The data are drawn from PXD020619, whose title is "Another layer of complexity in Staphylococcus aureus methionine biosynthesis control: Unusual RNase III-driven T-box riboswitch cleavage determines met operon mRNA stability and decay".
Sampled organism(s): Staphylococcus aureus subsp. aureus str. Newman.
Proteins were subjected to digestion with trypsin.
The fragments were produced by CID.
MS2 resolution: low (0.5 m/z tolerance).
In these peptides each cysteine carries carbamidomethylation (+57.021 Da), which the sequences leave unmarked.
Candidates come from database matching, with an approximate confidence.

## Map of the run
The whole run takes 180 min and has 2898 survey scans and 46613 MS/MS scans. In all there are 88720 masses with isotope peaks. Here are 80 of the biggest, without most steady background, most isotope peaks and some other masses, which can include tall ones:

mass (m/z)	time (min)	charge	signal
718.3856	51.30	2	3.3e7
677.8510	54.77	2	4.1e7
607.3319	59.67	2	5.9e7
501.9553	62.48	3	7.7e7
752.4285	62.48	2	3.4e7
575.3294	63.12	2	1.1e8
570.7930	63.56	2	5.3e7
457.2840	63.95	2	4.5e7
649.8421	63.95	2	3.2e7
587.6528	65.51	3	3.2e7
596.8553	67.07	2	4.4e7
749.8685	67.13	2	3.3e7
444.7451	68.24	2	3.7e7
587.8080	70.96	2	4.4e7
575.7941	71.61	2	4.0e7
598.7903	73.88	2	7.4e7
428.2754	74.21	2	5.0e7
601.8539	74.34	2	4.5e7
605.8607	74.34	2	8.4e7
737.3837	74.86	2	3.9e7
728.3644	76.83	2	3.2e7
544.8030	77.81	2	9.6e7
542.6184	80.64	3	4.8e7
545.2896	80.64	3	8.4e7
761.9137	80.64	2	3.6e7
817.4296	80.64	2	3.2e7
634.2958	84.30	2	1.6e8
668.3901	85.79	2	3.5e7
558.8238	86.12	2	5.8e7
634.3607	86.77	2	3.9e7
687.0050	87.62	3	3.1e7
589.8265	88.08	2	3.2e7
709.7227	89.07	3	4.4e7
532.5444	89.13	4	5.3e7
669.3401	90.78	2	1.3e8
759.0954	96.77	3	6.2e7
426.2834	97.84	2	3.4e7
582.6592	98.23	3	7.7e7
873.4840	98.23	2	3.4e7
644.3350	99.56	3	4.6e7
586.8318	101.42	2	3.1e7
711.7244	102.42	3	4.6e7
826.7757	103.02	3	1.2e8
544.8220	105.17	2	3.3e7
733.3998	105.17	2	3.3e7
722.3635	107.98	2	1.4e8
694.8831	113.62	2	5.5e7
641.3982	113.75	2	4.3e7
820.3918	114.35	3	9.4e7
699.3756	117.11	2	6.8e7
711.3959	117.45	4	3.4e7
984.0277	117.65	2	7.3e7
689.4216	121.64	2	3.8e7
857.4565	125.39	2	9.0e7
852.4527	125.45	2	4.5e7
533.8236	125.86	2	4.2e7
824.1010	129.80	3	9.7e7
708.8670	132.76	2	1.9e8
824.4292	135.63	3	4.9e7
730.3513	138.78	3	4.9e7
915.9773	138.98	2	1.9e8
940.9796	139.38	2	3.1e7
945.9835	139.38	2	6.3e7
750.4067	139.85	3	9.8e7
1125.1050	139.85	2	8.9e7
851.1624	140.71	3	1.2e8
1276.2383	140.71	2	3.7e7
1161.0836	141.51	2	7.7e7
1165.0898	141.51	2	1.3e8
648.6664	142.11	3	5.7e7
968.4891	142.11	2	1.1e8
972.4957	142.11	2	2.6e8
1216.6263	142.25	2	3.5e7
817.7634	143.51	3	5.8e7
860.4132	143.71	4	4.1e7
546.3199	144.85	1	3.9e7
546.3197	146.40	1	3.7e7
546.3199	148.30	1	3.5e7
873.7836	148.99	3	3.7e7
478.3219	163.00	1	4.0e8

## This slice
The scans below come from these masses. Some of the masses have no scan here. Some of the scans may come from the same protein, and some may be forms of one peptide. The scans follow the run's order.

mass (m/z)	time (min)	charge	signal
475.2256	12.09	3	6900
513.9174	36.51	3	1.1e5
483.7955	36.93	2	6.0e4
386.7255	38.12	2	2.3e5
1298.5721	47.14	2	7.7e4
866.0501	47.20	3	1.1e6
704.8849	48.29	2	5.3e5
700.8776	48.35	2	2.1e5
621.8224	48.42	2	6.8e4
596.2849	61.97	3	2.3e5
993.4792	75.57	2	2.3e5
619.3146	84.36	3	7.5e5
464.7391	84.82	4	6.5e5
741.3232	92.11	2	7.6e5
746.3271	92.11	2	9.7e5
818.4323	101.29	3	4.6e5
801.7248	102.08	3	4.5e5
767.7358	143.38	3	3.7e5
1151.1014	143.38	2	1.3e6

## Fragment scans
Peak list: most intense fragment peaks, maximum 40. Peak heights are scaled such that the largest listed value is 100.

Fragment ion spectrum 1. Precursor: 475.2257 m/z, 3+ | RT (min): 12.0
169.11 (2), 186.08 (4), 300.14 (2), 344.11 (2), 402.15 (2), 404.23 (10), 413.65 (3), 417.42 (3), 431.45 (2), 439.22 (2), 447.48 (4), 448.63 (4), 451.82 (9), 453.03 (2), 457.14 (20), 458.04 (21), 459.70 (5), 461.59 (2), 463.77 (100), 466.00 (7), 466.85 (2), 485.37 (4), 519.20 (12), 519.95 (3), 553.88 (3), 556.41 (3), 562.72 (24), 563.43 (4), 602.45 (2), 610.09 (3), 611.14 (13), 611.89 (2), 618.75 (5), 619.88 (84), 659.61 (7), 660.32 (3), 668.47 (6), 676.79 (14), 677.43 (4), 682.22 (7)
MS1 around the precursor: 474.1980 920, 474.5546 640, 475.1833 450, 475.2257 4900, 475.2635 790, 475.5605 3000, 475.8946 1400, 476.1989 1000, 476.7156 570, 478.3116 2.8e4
Peak identities: 485.37 [y4] | 556.41 [y5] | 404.23 [y7++] | 519.20 [y9++] | 562.72 [y10++] | 619.88 [y11++] | 676.79 [y12++] | 451.82 [y12+++] | 186.08 [b2] | 300.14 [b3] | 169.11 [b2-NH3] | 611.14 [y11-H2O++ or y11-NH3++]
Peptide: ANNSTEDK(+8.01)ASQDK(+8.01) (prob. 99%)
Protein: Elastin-binding protein EbpS (ebpS, A6QH29)

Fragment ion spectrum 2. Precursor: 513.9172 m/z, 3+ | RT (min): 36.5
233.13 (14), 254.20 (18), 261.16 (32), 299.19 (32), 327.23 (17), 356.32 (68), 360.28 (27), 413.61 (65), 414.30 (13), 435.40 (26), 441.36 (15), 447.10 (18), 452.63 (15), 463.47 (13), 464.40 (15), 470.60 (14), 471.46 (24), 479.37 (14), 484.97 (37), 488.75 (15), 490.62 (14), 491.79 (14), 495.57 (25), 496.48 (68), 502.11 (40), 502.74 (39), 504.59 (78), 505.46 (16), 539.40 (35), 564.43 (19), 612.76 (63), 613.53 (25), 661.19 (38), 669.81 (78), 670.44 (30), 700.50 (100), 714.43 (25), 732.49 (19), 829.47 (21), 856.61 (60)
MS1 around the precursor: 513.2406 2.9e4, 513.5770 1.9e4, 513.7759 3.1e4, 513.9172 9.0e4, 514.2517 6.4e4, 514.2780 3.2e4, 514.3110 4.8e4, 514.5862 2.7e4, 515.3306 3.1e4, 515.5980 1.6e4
Peak identities: 299.19 [y2] | 435.40 [y3] | 564.43 [y4] | 356.32 [y5++] | 413.61 [y6++] | 471.46 [y7++] | 539.40 [y8++] | 360.28 [y8+++] | 612.76 [y9++] | 484.97 [y11+++] | 714.43 [b6] | 829.47 [b7] | 488.75 [b8++]
Peptide: SNNFK(+8.01)DDFEK(+8.01)NR(+10.01) (prob. 99%)
Protein: Elastin-binding protein EbpS (ebpS, A6QH29)

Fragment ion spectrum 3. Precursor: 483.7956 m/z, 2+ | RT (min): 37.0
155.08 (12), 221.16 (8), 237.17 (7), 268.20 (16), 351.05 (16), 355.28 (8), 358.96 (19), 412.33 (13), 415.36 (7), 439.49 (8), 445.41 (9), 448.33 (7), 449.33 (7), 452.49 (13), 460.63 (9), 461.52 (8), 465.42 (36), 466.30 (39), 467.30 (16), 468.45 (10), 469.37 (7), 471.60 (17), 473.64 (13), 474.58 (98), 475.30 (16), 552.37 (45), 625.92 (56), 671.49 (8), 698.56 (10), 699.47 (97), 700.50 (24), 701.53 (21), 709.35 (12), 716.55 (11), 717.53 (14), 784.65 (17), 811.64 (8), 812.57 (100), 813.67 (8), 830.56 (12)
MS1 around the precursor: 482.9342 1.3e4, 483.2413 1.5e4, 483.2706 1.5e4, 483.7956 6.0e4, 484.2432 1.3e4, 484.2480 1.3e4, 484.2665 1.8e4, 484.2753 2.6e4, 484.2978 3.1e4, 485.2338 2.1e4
Peak identities: 155.08 [y1] | 268.20 [y2] | 415.36 [y3] | 552.37 [b5] | 699.47 [b6] | 812.57 [b7] | 474.58 [p-H2O++] | 700.50 [b6 M+1] | 813.67 [b7 M+1]
Peptide: R(+10.01)ISNAFLK(+8.01) (prob. 30%)
Protein: Uncharacterized protein (NWMN_0948, A0A0H3KFN5), if the peptide is right

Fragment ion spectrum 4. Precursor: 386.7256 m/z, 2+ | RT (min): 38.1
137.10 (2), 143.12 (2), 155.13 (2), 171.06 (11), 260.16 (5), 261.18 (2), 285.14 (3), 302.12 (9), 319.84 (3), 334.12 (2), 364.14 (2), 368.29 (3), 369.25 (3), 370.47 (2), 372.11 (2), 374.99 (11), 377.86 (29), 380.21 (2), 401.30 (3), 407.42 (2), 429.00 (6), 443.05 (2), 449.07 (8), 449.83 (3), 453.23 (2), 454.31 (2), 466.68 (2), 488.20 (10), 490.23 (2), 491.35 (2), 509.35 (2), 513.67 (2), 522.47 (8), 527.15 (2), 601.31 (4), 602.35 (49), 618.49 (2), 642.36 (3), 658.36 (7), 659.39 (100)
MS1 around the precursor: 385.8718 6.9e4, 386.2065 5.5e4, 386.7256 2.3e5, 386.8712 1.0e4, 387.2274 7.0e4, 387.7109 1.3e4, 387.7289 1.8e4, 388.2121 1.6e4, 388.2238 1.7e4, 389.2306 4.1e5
Peak identities: 155.13 [y1] | 302.12 [y2] | 401.30 [y3] | 488.20 [y4] | 602.35 [y5] | 659.39 [y6] | 171.06 [b2] | 372.11 [b4] | 137.10 [y1-H2O] | 642.36 [y6-NH3] | 453.23 [b5-H2O] | 601.31 [b6-NH3] | 143.12 [a2] | 377.86 [p-H2O++]
Peptide: IGNSVFK(+8.01) (prob. 99%)
Protein: Uncharacterized protein (NWMN_0948, A0A0H3KFN5)

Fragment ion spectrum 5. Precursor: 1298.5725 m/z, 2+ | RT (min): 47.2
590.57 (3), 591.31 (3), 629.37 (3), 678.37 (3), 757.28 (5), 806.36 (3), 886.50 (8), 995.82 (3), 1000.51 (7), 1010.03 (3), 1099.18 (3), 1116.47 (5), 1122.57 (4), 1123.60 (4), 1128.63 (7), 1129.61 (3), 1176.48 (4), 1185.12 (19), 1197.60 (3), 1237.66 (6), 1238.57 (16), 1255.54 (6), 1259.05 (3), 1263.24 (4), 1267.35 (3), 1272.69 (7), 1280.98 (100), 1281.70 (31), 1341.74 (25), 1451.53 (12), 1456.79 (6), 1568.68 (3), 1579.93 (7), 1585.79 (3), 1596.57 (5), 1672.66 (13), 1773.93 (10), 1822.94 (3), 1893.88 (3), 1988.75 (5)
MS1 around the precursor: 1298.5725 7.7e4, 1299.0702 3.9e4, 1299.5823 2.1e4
Peak identities: 629.37 [y5] | 757.28 [y7] | 886.50 [y8] | 1000.51 [y9] | 1128.63 [y10] | 1341.74 [y12] | 1456.79 [y13] | 1585.79 [y14] | 1672.66 [y15] | 1773.93 [y16] | 1988.75 [y18] | 1116.47 [y20++] | 1185.12 [y21++] | 1255.54 [b11] | 1596.57 [b14] | 591.31 [b5-NH3] | 678.37 [b6-NH3] | 806.36 [b7-NH3] | 1122.57 [b10-H2O] | 1123.60 [b10-NH3] | 1237.66 [b11-H2O] | 1238.57 [b11-NH3] | 1451.53 [b13-NH3] | 1822.94 [b16-NH3] | 1893.88 [b17-NH3] | 1129.61 [y10 M+1]
Peptide: QVHNESQTSEDNVQNEAGTIDDR(+10.01) (prob. 99%)
Protein: Elastin-binding protein EbpS (ebpS, A6QH29)

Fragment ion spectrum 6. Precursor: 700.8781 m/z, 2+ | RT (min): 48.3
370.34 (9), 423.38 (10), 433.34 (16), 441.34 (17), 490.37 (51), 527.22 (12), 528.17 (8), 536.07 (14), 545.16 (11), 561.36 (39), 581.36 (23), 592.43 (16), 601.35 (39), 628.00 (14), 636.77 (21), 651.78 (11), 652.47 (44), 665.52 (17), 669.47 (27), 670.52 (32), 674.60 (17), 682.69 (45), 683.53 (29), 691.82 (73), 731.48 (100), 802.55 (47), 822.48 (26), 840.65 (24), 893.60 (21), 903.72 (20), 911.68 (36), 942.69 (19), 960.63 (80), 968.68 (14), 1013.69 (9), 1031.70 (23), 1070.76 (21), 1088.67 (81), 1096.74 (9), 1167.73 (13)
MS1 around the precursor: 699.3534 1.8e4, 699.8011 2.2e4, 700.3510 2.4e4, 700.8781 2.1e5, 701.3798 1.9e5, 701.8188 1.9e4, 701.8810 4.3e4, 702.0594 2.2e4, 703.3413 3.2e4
Peak identities: 433.34 [y5] | 490.37 [y6] | 561.36 [y7] | 674.60 [y8] | 731.48 [y9] | 802.55 [y10] | 903.72 [y11] | 960.63 [y12] | 1031.70 [y13] | 1088.67 [y14] | 545.16 [y14++] | 601.35 [y15++] | 370.34 [b5] | 441.34 [b6] | 670.52 [b9] | 840.65 [b11] | 911.68 [b12] | 968.68 [b13] | 1096.74 [b15] | 1167.73 [b16] | 1013.69 [y13-H2O] | 536.07 [y14-H2O++] | 592.43 [y15-H2O++] | 423.38 [b6-H2O] | 581.36 [b8-H2O] | 652.47 [b9-H2O] | 822.48 [b11-H2O] | 893.60 [b12-H2O] | 691.82 [p-H2O++]
Peptide: GAAIGAGTAGLAGGAASK (prob. 99%)
Protein: Elastin-binding protein EbpS (ebpS, A6QH29)

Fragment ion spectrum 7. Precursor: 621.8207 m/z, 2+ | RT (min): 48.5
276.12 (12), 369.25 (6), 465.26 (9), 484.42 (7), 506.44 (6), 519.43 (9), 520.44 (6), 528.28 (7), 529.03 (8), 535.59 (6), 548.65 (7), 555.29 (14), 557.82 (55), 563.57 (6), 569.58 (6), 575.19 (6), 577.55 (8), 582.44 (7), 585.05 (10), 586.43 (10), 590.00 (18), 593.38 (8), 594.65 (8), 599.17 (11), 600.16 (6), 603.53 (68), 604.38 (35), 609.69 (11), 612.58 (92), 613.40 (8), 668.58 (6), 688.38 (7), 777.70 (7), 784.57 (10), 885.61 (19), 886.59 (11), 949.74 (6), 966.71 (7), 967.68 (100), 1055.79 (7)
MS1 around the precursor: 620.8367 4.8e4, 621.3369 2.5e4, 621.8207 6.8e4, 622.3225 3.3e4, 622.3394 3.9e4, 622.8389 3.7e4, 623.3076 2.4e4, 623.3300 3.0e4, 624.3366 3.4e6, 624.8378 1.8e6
Peak identities: 555.29 [y4] | 668.58 [y5] | 967.68 [y8] | 484.42 [y8++] | 557.82 [y9++] | 593.38 [y10++] | 276.12 [b3] | 575.19 [b6] | 688.38 [b7] | 949.74 [y8-H2O] | 612.58 [p-H2O++]
Peptide: GAM(+15.99)PTTIQELR(+10.01) (prob. 95%)
Protein: Uncharacterized protein (NWMN_0948, A0A0H3KFN5)

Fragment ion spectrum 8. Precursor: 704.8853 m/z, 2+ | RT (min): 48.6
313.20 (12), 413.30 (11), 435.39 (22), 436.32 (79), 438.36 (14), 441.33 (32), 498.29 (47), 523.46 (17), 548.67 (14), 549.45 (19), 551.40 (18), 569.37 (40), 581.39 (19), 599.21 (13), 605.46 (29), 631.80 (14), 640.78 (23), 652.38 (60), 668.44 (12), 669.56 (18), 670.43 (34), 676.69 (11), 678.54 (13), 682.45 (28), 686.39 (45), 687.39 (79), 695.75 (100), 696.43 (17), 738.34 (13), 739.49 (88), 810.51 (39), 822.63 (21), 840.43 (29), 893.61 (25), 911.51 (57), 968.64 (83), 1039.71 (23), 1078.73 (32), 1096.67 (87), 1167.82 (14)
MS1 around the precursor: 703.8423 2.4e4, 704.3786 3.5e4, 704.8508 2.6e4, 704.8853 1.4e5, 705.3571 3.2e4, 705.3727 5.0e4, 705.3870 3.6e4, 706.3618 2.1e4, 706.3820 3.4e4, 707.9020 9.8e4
Relative to scan 6, this peptide measures about 8.01 Da heavier. The peaks in common include scan 6's b9, b11 and b16. Shifted by that mass: scan 6's y7 to 569.37, y8 to 682.45, y9 to 739.49, y10 to 810.51, y12 to 968.64.
Peak identities: 569.37 [y7] | 682.45 [y8] | 739.49 [y9] | 810.51 [y10] | 968.64 [y12] | 1039.71 [y13] | 1096.67 [y14] | 605.46 [y15++] | 676.69 [y17++] | 670.43 [b9] | 840.43 [b11] | 1167.82 [b16] | 551.40 [y7-H2O] | 581.39 [b8-H2O] | 652.38 [b9-H2O] | 413.30 [a6] | 313.20 [b4 or y3] | 441.33 [y5 or b6] | 498.29 [y6 or b7] | 893.61 [y11-H2O or b12-H2O] | 911.51 [y11 or b12] | 695.75 [p-H2O++]
Peptide: GAAIGAGTAGLAGGAASK(+8.01) (prob. 99%)
Protein: Elastin-binding protein EbpS (ebpS, A6QH29)

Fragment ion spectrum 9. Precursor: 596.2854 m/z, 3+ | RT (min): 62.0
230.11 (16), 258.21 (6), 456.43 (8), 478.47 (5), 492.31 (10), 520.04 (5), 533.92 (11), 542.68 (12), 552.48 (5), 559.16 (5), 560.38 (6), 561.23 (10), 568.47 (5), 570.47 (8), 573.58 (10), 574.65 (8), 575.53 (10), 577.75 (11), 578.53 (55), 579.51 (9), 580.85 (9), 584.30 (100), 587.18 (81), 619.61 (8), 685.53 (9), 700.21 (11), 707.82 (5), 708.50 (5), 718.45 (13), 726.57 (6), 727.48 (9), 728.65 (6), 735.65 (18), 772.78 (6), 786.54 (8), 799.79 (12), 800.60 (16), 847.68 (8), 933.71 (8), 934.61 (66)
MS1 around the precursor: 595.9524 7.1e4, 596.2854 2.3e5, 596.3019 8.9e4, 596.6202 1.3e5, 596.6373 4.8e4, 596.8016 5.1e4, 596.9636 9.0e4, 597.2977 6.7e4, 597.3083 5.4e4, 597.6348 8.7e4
Peak identities: 456.43 [y4] | 570.47 [y5] | 685.53 [y6] | 786.54 [y7] | 560.38 [y10++] | 492.31 [b9-H2O++]
Peptide: K(+8.01)GEMVDMTTTDNGLTR(+10.01) (prob. 60%)
Protein: Large ribosomal subunit assembly factor BipA (bipA, A0A0H3KC48), if the peptide is right

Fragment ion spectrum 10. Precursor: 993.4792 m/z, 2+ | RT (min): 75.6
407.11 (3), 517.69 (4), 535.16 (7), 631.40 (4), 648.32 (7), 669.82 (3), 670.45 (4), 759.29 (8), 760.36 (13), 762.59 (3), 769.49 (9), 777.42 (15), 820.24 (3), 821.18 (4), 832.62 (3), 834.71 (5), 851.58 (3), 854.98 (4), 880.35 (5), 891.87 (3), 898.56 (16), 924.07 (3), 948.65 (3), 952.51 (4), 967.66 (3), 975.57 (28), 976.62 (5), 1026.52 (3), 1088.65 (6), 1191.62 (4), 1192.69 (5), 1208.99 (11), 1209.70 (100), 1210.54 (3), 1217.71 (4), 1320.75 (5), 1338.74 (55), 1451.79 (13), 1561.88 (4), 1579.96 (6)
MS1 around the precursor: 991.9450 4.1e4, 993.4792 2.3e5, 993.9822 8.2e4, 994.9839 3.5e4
Peak identities: 670.45 [y6] | 769.49 [y7] | 898.56 [y8] | 1209.70 [y11] | 1338.74 [y12] | 669.82 [y12++] | 1451.79 [y13] | 1579.96 [y14] | 854.98 [y15++] | 407.11 [b3] | 535.16 [b4] | 648.32 [b5] | 777.42 [b6] | 975.57 [b8] | 1088.65 [b9] | 1217.71 [b10] | 1191.62 [y11-H2O] | 1192.69 [y11-NH3] | 1320.75 [y12-H2O] | 1561.88 [y14-H2O] | 631.40 [b5-NH3] | 759.29 [b6-H2O] | 760.36 [b6-NH3] | 976.62 [b8 M+1] | 1210.54 [y11 M+1]
Peptide: NYEQIEPTIEVENGNTK(+8.01) (prob. 99%)
Protein: Uncharacterized protein (NWMN_0905, A0A0H3KC02)

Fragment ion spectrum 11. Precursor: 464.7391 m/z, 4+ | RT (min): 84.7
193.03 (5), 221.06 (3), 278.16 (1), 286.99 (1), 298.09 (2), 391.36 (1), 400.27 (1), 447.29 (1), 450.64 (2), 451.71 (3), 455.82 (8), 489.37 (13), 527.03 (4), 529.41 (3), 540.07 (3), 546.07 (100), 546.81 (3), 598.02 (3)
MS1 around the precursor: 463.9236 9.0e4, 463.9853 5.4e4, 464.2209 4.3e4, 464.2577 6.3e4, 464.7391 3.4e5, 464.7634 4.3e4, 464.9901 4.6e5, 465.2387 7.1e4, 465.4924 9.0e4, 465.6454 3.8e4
Peak identities: 451.71 [y10+++] | 489.37 [y11+++] | 546.07 [y13+++] | 221.06 [b2] | 278.16 [b3] | 193.03 [a2]
Peptide: GYGIINHTFEEFR(+10.01)PR(+10.01) (prob. 75%)
Protein: Large ribosomal subunit assembly factor BipA (bipA, A0A0H3KC48), if the peptide is right

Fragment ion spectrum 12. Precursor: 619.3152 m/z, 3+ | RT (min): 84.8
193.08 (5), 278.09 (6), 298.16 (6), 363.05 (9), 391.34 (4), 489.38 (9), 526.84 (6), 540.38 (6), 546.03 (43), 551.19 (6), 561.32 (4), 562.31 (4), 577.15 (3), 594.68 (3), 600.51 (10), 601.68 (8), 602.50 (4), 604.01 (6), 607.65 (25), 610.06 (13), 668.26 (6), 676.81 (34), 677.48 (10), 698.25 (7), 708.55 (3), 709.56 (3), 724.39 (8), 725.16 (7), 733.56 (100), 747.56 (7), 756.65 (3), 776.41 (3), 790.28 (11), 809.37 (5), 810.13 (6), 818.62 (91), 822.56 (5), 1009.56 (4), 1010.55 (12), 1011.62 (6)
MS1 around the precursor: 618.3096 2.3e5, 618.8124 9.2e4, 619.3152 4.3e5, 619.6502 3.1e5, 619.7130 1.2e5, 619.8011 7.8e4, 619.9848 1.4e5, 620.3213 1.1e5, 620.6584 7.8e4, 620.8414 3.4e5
Peak identities: 298.16 [y4++] | 724.39 [y5] | 551.19 [y8++] | 676.81 [y10++] | 733.56 [y11++] | 489.38 [y11+++] | 790.28 [y12++] | 818.62 [y13++] | 546.03 [y13+++] | 278.09 [b3] | 391.34 [b4] | 193.08 [a2] | 363.05 [y5++ or a4] | 600.51 [y14+++ or b6-H2O]
Peptide: GYGIINHTFEEFR(+10.01)PR(+10.01) (prob. 99%)
Protein: Large ribosomal subunit assembly factor BipA (bipA, A0A0H3KC48)

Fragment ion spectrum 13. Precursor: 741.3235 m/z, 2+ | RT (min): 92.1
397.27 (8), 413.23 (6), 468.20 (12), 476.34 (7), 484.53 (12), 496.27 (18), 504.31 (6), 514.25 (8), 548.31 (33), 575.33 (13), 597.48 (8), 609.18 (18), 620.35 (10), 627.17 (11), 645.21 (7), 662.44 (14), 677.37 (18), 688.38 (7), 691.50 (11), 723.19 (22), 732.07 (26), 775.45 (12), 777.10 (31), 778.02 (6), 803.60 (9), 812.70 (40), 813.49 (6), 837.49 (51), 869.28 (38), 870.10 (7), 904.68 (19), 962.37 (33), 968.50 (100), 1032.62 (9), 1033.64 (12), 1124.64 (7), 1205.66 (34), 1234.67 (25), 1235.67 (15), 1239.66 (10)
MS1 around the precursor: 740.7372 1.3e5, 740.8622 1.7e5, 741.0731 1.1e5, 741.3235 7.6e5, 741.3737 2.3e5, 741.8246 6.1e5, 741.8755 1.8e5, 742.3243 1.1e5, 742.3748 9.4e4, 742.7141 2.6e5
Peak identities: 548.31 [y4] | 677.37 [y5] | 837.49 [y6] | 968.50 [y7] | 1124.64 [y9] | 1239.66 [y10] | 620.35 [y10++] | 514.25 [b5] | 645.21 [b6] | 397.27 [b4-H2O] | 496.27 [b5-H2O]
Peptide: EIDGVMCEPFER (prob. 99%)
Protein: Large ribosomal subunit assembly factor BipA (bipA, A0A0H3KC48)

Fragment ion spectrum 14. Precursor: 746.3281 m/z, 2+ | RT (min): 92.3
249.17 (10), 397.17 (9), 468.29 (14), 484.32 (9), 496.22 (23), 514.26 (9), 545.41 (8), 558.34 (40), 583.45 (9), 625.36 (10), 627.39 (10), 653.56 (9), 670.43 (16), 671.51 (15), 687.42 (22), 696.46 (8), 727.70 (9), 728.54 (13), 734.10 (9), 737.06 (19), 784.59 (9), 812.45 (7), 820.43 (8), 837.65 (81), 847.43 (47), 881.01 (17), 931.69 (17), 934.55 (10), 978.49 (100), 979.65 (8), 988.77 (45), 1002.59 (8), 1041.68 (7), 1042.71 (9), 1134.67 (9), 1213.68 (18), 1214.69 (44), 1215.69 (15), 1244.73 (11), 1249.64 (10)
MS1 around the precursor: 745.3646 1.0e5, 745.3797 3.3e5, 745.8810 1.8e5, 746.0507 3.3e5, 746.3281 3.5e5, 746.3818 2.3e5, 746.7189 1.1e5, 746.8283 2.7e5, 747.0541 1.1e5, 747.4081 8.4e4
Against scan 13, this peptide measures about 10.01 Da heavier. The peaks in common include that scan's b5. Shifted by that mass: that scan's y4 to 558.34, y5 to 687.42, y6 to 847.43, y7 to 978.49, y9 to 1134.67.
Peak identities: 558.34 [y4] | 687.42 [y5] | 847.43 [y6] | 978.49 [y7] | 1134.67 [y9] | 1249.64 [y10] | 625.36 [y10++] | 514.26 [b5] | 934.55 [b8] | 670.43 [y5-NH3] | 397.17 [b4-H2O] | 496.22 [b5-H2O] | 627.39 [b6-H2O] | 979.65 [y7 M+1]
Peptide: EIDGVMCEPFER(+10.01) (prob. 99%)
Protein: Large ribosomal subunit assembly factor BipA (bipA, A0A0H3KC48)

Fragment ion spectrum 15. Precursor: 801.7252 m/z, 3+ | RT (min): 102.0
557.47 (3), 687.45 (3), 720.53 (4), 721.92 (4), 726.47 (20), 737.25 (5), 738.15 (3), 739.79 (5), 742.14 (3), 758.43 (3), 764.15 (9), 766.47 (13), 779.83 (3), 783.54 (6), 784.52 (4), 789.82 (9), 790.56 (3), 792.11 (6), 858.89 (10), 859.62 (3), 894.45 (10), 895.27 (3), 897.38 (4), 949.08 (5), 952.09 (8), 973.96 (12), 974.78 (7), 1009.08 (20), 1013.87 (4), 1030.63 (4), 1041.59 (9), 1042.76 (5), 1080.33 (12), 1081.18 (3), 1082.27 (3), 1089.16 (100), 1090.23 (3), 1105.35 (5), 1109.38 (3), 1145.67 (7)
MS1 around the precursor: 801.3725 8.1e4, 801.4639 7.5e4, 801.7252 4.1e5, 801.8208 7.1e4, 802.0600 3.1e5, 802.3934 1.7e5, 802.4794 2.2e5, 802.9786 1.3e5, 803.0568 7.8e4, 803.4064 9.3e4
Peak identities: 557.47 [y5] | 858.89 [y14++] | 894.45 [y15++] | 952.09 [y16++] | 1009.08 [y17++] | 1089.16 [y18++] | 726.47 [y18+++] | 1145.67 [y19++] | 764.15 [y19+++] | 687.45 [b6] | 789.82 [b13-H2O++ or b13-NH3++] | 1080.33 [y18-H2O++ or y18-NH3++]
Peptide: IICNDAIELNEYFK(+8.01)DGEVSR(+10.01) (prob. 90%)
Protein: tRNA (guanine-N(7)-)-methyltransferase (trmB, A6QHT1)

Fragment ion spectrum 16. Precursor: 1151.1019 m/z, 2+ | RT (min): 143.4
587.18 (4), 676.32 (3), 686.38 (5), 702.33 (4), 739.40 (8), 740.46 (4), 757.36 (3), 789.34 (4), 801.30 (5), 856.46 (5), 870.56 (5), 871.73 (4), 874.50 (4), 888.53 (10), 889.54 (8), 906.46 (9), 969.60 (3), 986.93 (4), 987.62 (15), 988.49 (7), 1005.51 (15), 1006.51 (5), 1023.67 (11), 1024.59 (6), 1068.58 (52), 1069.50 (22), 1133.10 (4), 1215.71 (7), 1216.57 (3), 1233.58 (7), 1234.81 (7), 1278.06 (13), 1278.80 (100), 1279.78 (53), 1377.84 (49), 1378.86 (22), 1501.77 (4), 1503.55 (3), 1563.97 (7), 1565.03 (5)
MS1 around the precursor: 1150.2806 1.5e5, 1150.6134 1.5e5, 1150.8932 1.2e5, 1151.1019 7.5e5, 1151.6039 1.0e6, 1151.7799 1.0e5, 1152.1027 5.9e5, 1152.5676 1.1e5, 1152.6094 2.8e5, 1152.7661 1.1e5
Peak identities: 686.38 [y6] | 801.30 [y7] | 1068.58 [y10] | 1278.80 [y12] | 1377.84 [y13] | 739.40 [y14++] | 1563.97 [y15] | 1023.67 [b10] | 1233.58 [b12] | 906.46 [b9-H2O] | 1005.51 [b10-H2O] | 1215.71 [b12-H2O] | 1006.51 [b10-H2O M+1] | 1024.59 [b10 M+1] | 1069.50 [y10 M+1] | 1216.57 [b12-H2O M+1] | 1279.78 [y12 M+1] | 1378.86 [y13 M+1] | 1565.03 [y15 M+1]
Peptide: SLMSSTMSVVPIPGLDFGVDLK(+8.01) (prob. 90%)
Protein: Uncharacterized protein (NWMN_0948, A0A0H3KFN5)

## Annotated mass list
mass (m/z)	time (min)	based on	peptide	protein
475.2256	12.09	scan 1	ANNSTEDK(+8.01)ASQDK(+8.01)	ebpS
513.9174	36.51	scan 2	SNNFK(+8.01)DDFEK(+8.01)NR(+10.01)	ebpS
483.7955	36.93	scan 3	R(+10.01)ISNAFLK(+8.01) (only a guess)	Uncharacterized protein (A0A0H3KFN5), if the peptide is right
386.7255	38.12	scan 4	IGNSVFK(+8.01)	Uncharacterized protein (A0A0H3KFN5)
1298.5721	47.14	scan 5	QVHNESQTSEDNVQNEAGTIDDR(+10.01)	ebpS
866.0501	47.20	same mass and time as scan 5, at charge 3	QVHNESQTSEDNVQNEAGTIDDR(+10.01)	ebpS
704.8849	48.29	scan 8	GAAIGAGTAGLAGGAASK(+8.01)	ebpS
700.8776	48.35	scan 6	GAAIGAGTAGLAGGAASK	ebpS
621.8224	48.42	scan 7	GAM(+15.99)PTTIQELR(+10.01)	Uncharacterized protein (A0A0H3KFN5)
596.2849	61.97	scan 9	K(+8.01)GEMVDMTTTDNGLTR(+10.01) (uncertain)	bipA, if the peptide is right
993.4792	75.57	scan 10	NYEQIEPTIEVENGNTK(+8.01)	Uncharacterized protein (A0A0H3KC02)
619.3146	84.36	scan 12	GYGIINHTFEEFR(+10.01)PR(+10.01)	bipA
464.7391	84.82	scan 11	GYGIINHTFEEFR(+10.01)PR(+10.01) (uncertain)	bipA, if the peptide is right
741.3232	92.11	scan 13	EIDGVMCEPFER	bipA
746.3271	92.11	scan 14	EIDGVMCEPFER(+10.01)	bipA
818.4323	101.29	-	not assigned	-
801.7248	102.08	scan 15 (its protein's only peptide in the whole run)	IICNDAIELNEYFK(+8.01)DGEVSR(+10.01)	trmB (rests on one peptide)
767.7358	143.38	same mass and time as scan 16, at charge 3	SLMSSTMSVVPIPGLDFGVDLK(+8.01)	Uncharacterized protein (A0A0H3KFN5)
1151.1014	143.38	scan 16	SLMSSTMSVVPIPGLDFGVDLK(+8.01)	Uncharacterized protein (A0A0H3KFN5)

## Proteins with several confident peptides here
- Scans 1, 2, 5, 6 and 8: 4 peptides of Elastin-binding protein EbpS (ebpS, A6QH29). These scans cover residues 2-13, 69-91, 243-255 and 265-282 of its 486 residues.
- Scans 4, 7 and 16: 3 peptides of Uncharacterized protein (NWMN_0948, A0A0H3KFN5). These scans cover residues 15-21, 29-39 and 53-74 of its 180 residues. Scan 3 may belong here too.
- Scans 12, 13 and 14: 2 peptides of Large ribosomal subunit assembly factor BipA (bipA, A0A0H3KC48). These scans cover residues 394-405 and 464-478 of its 615 residues. Scans 9 and 11 may belong here too.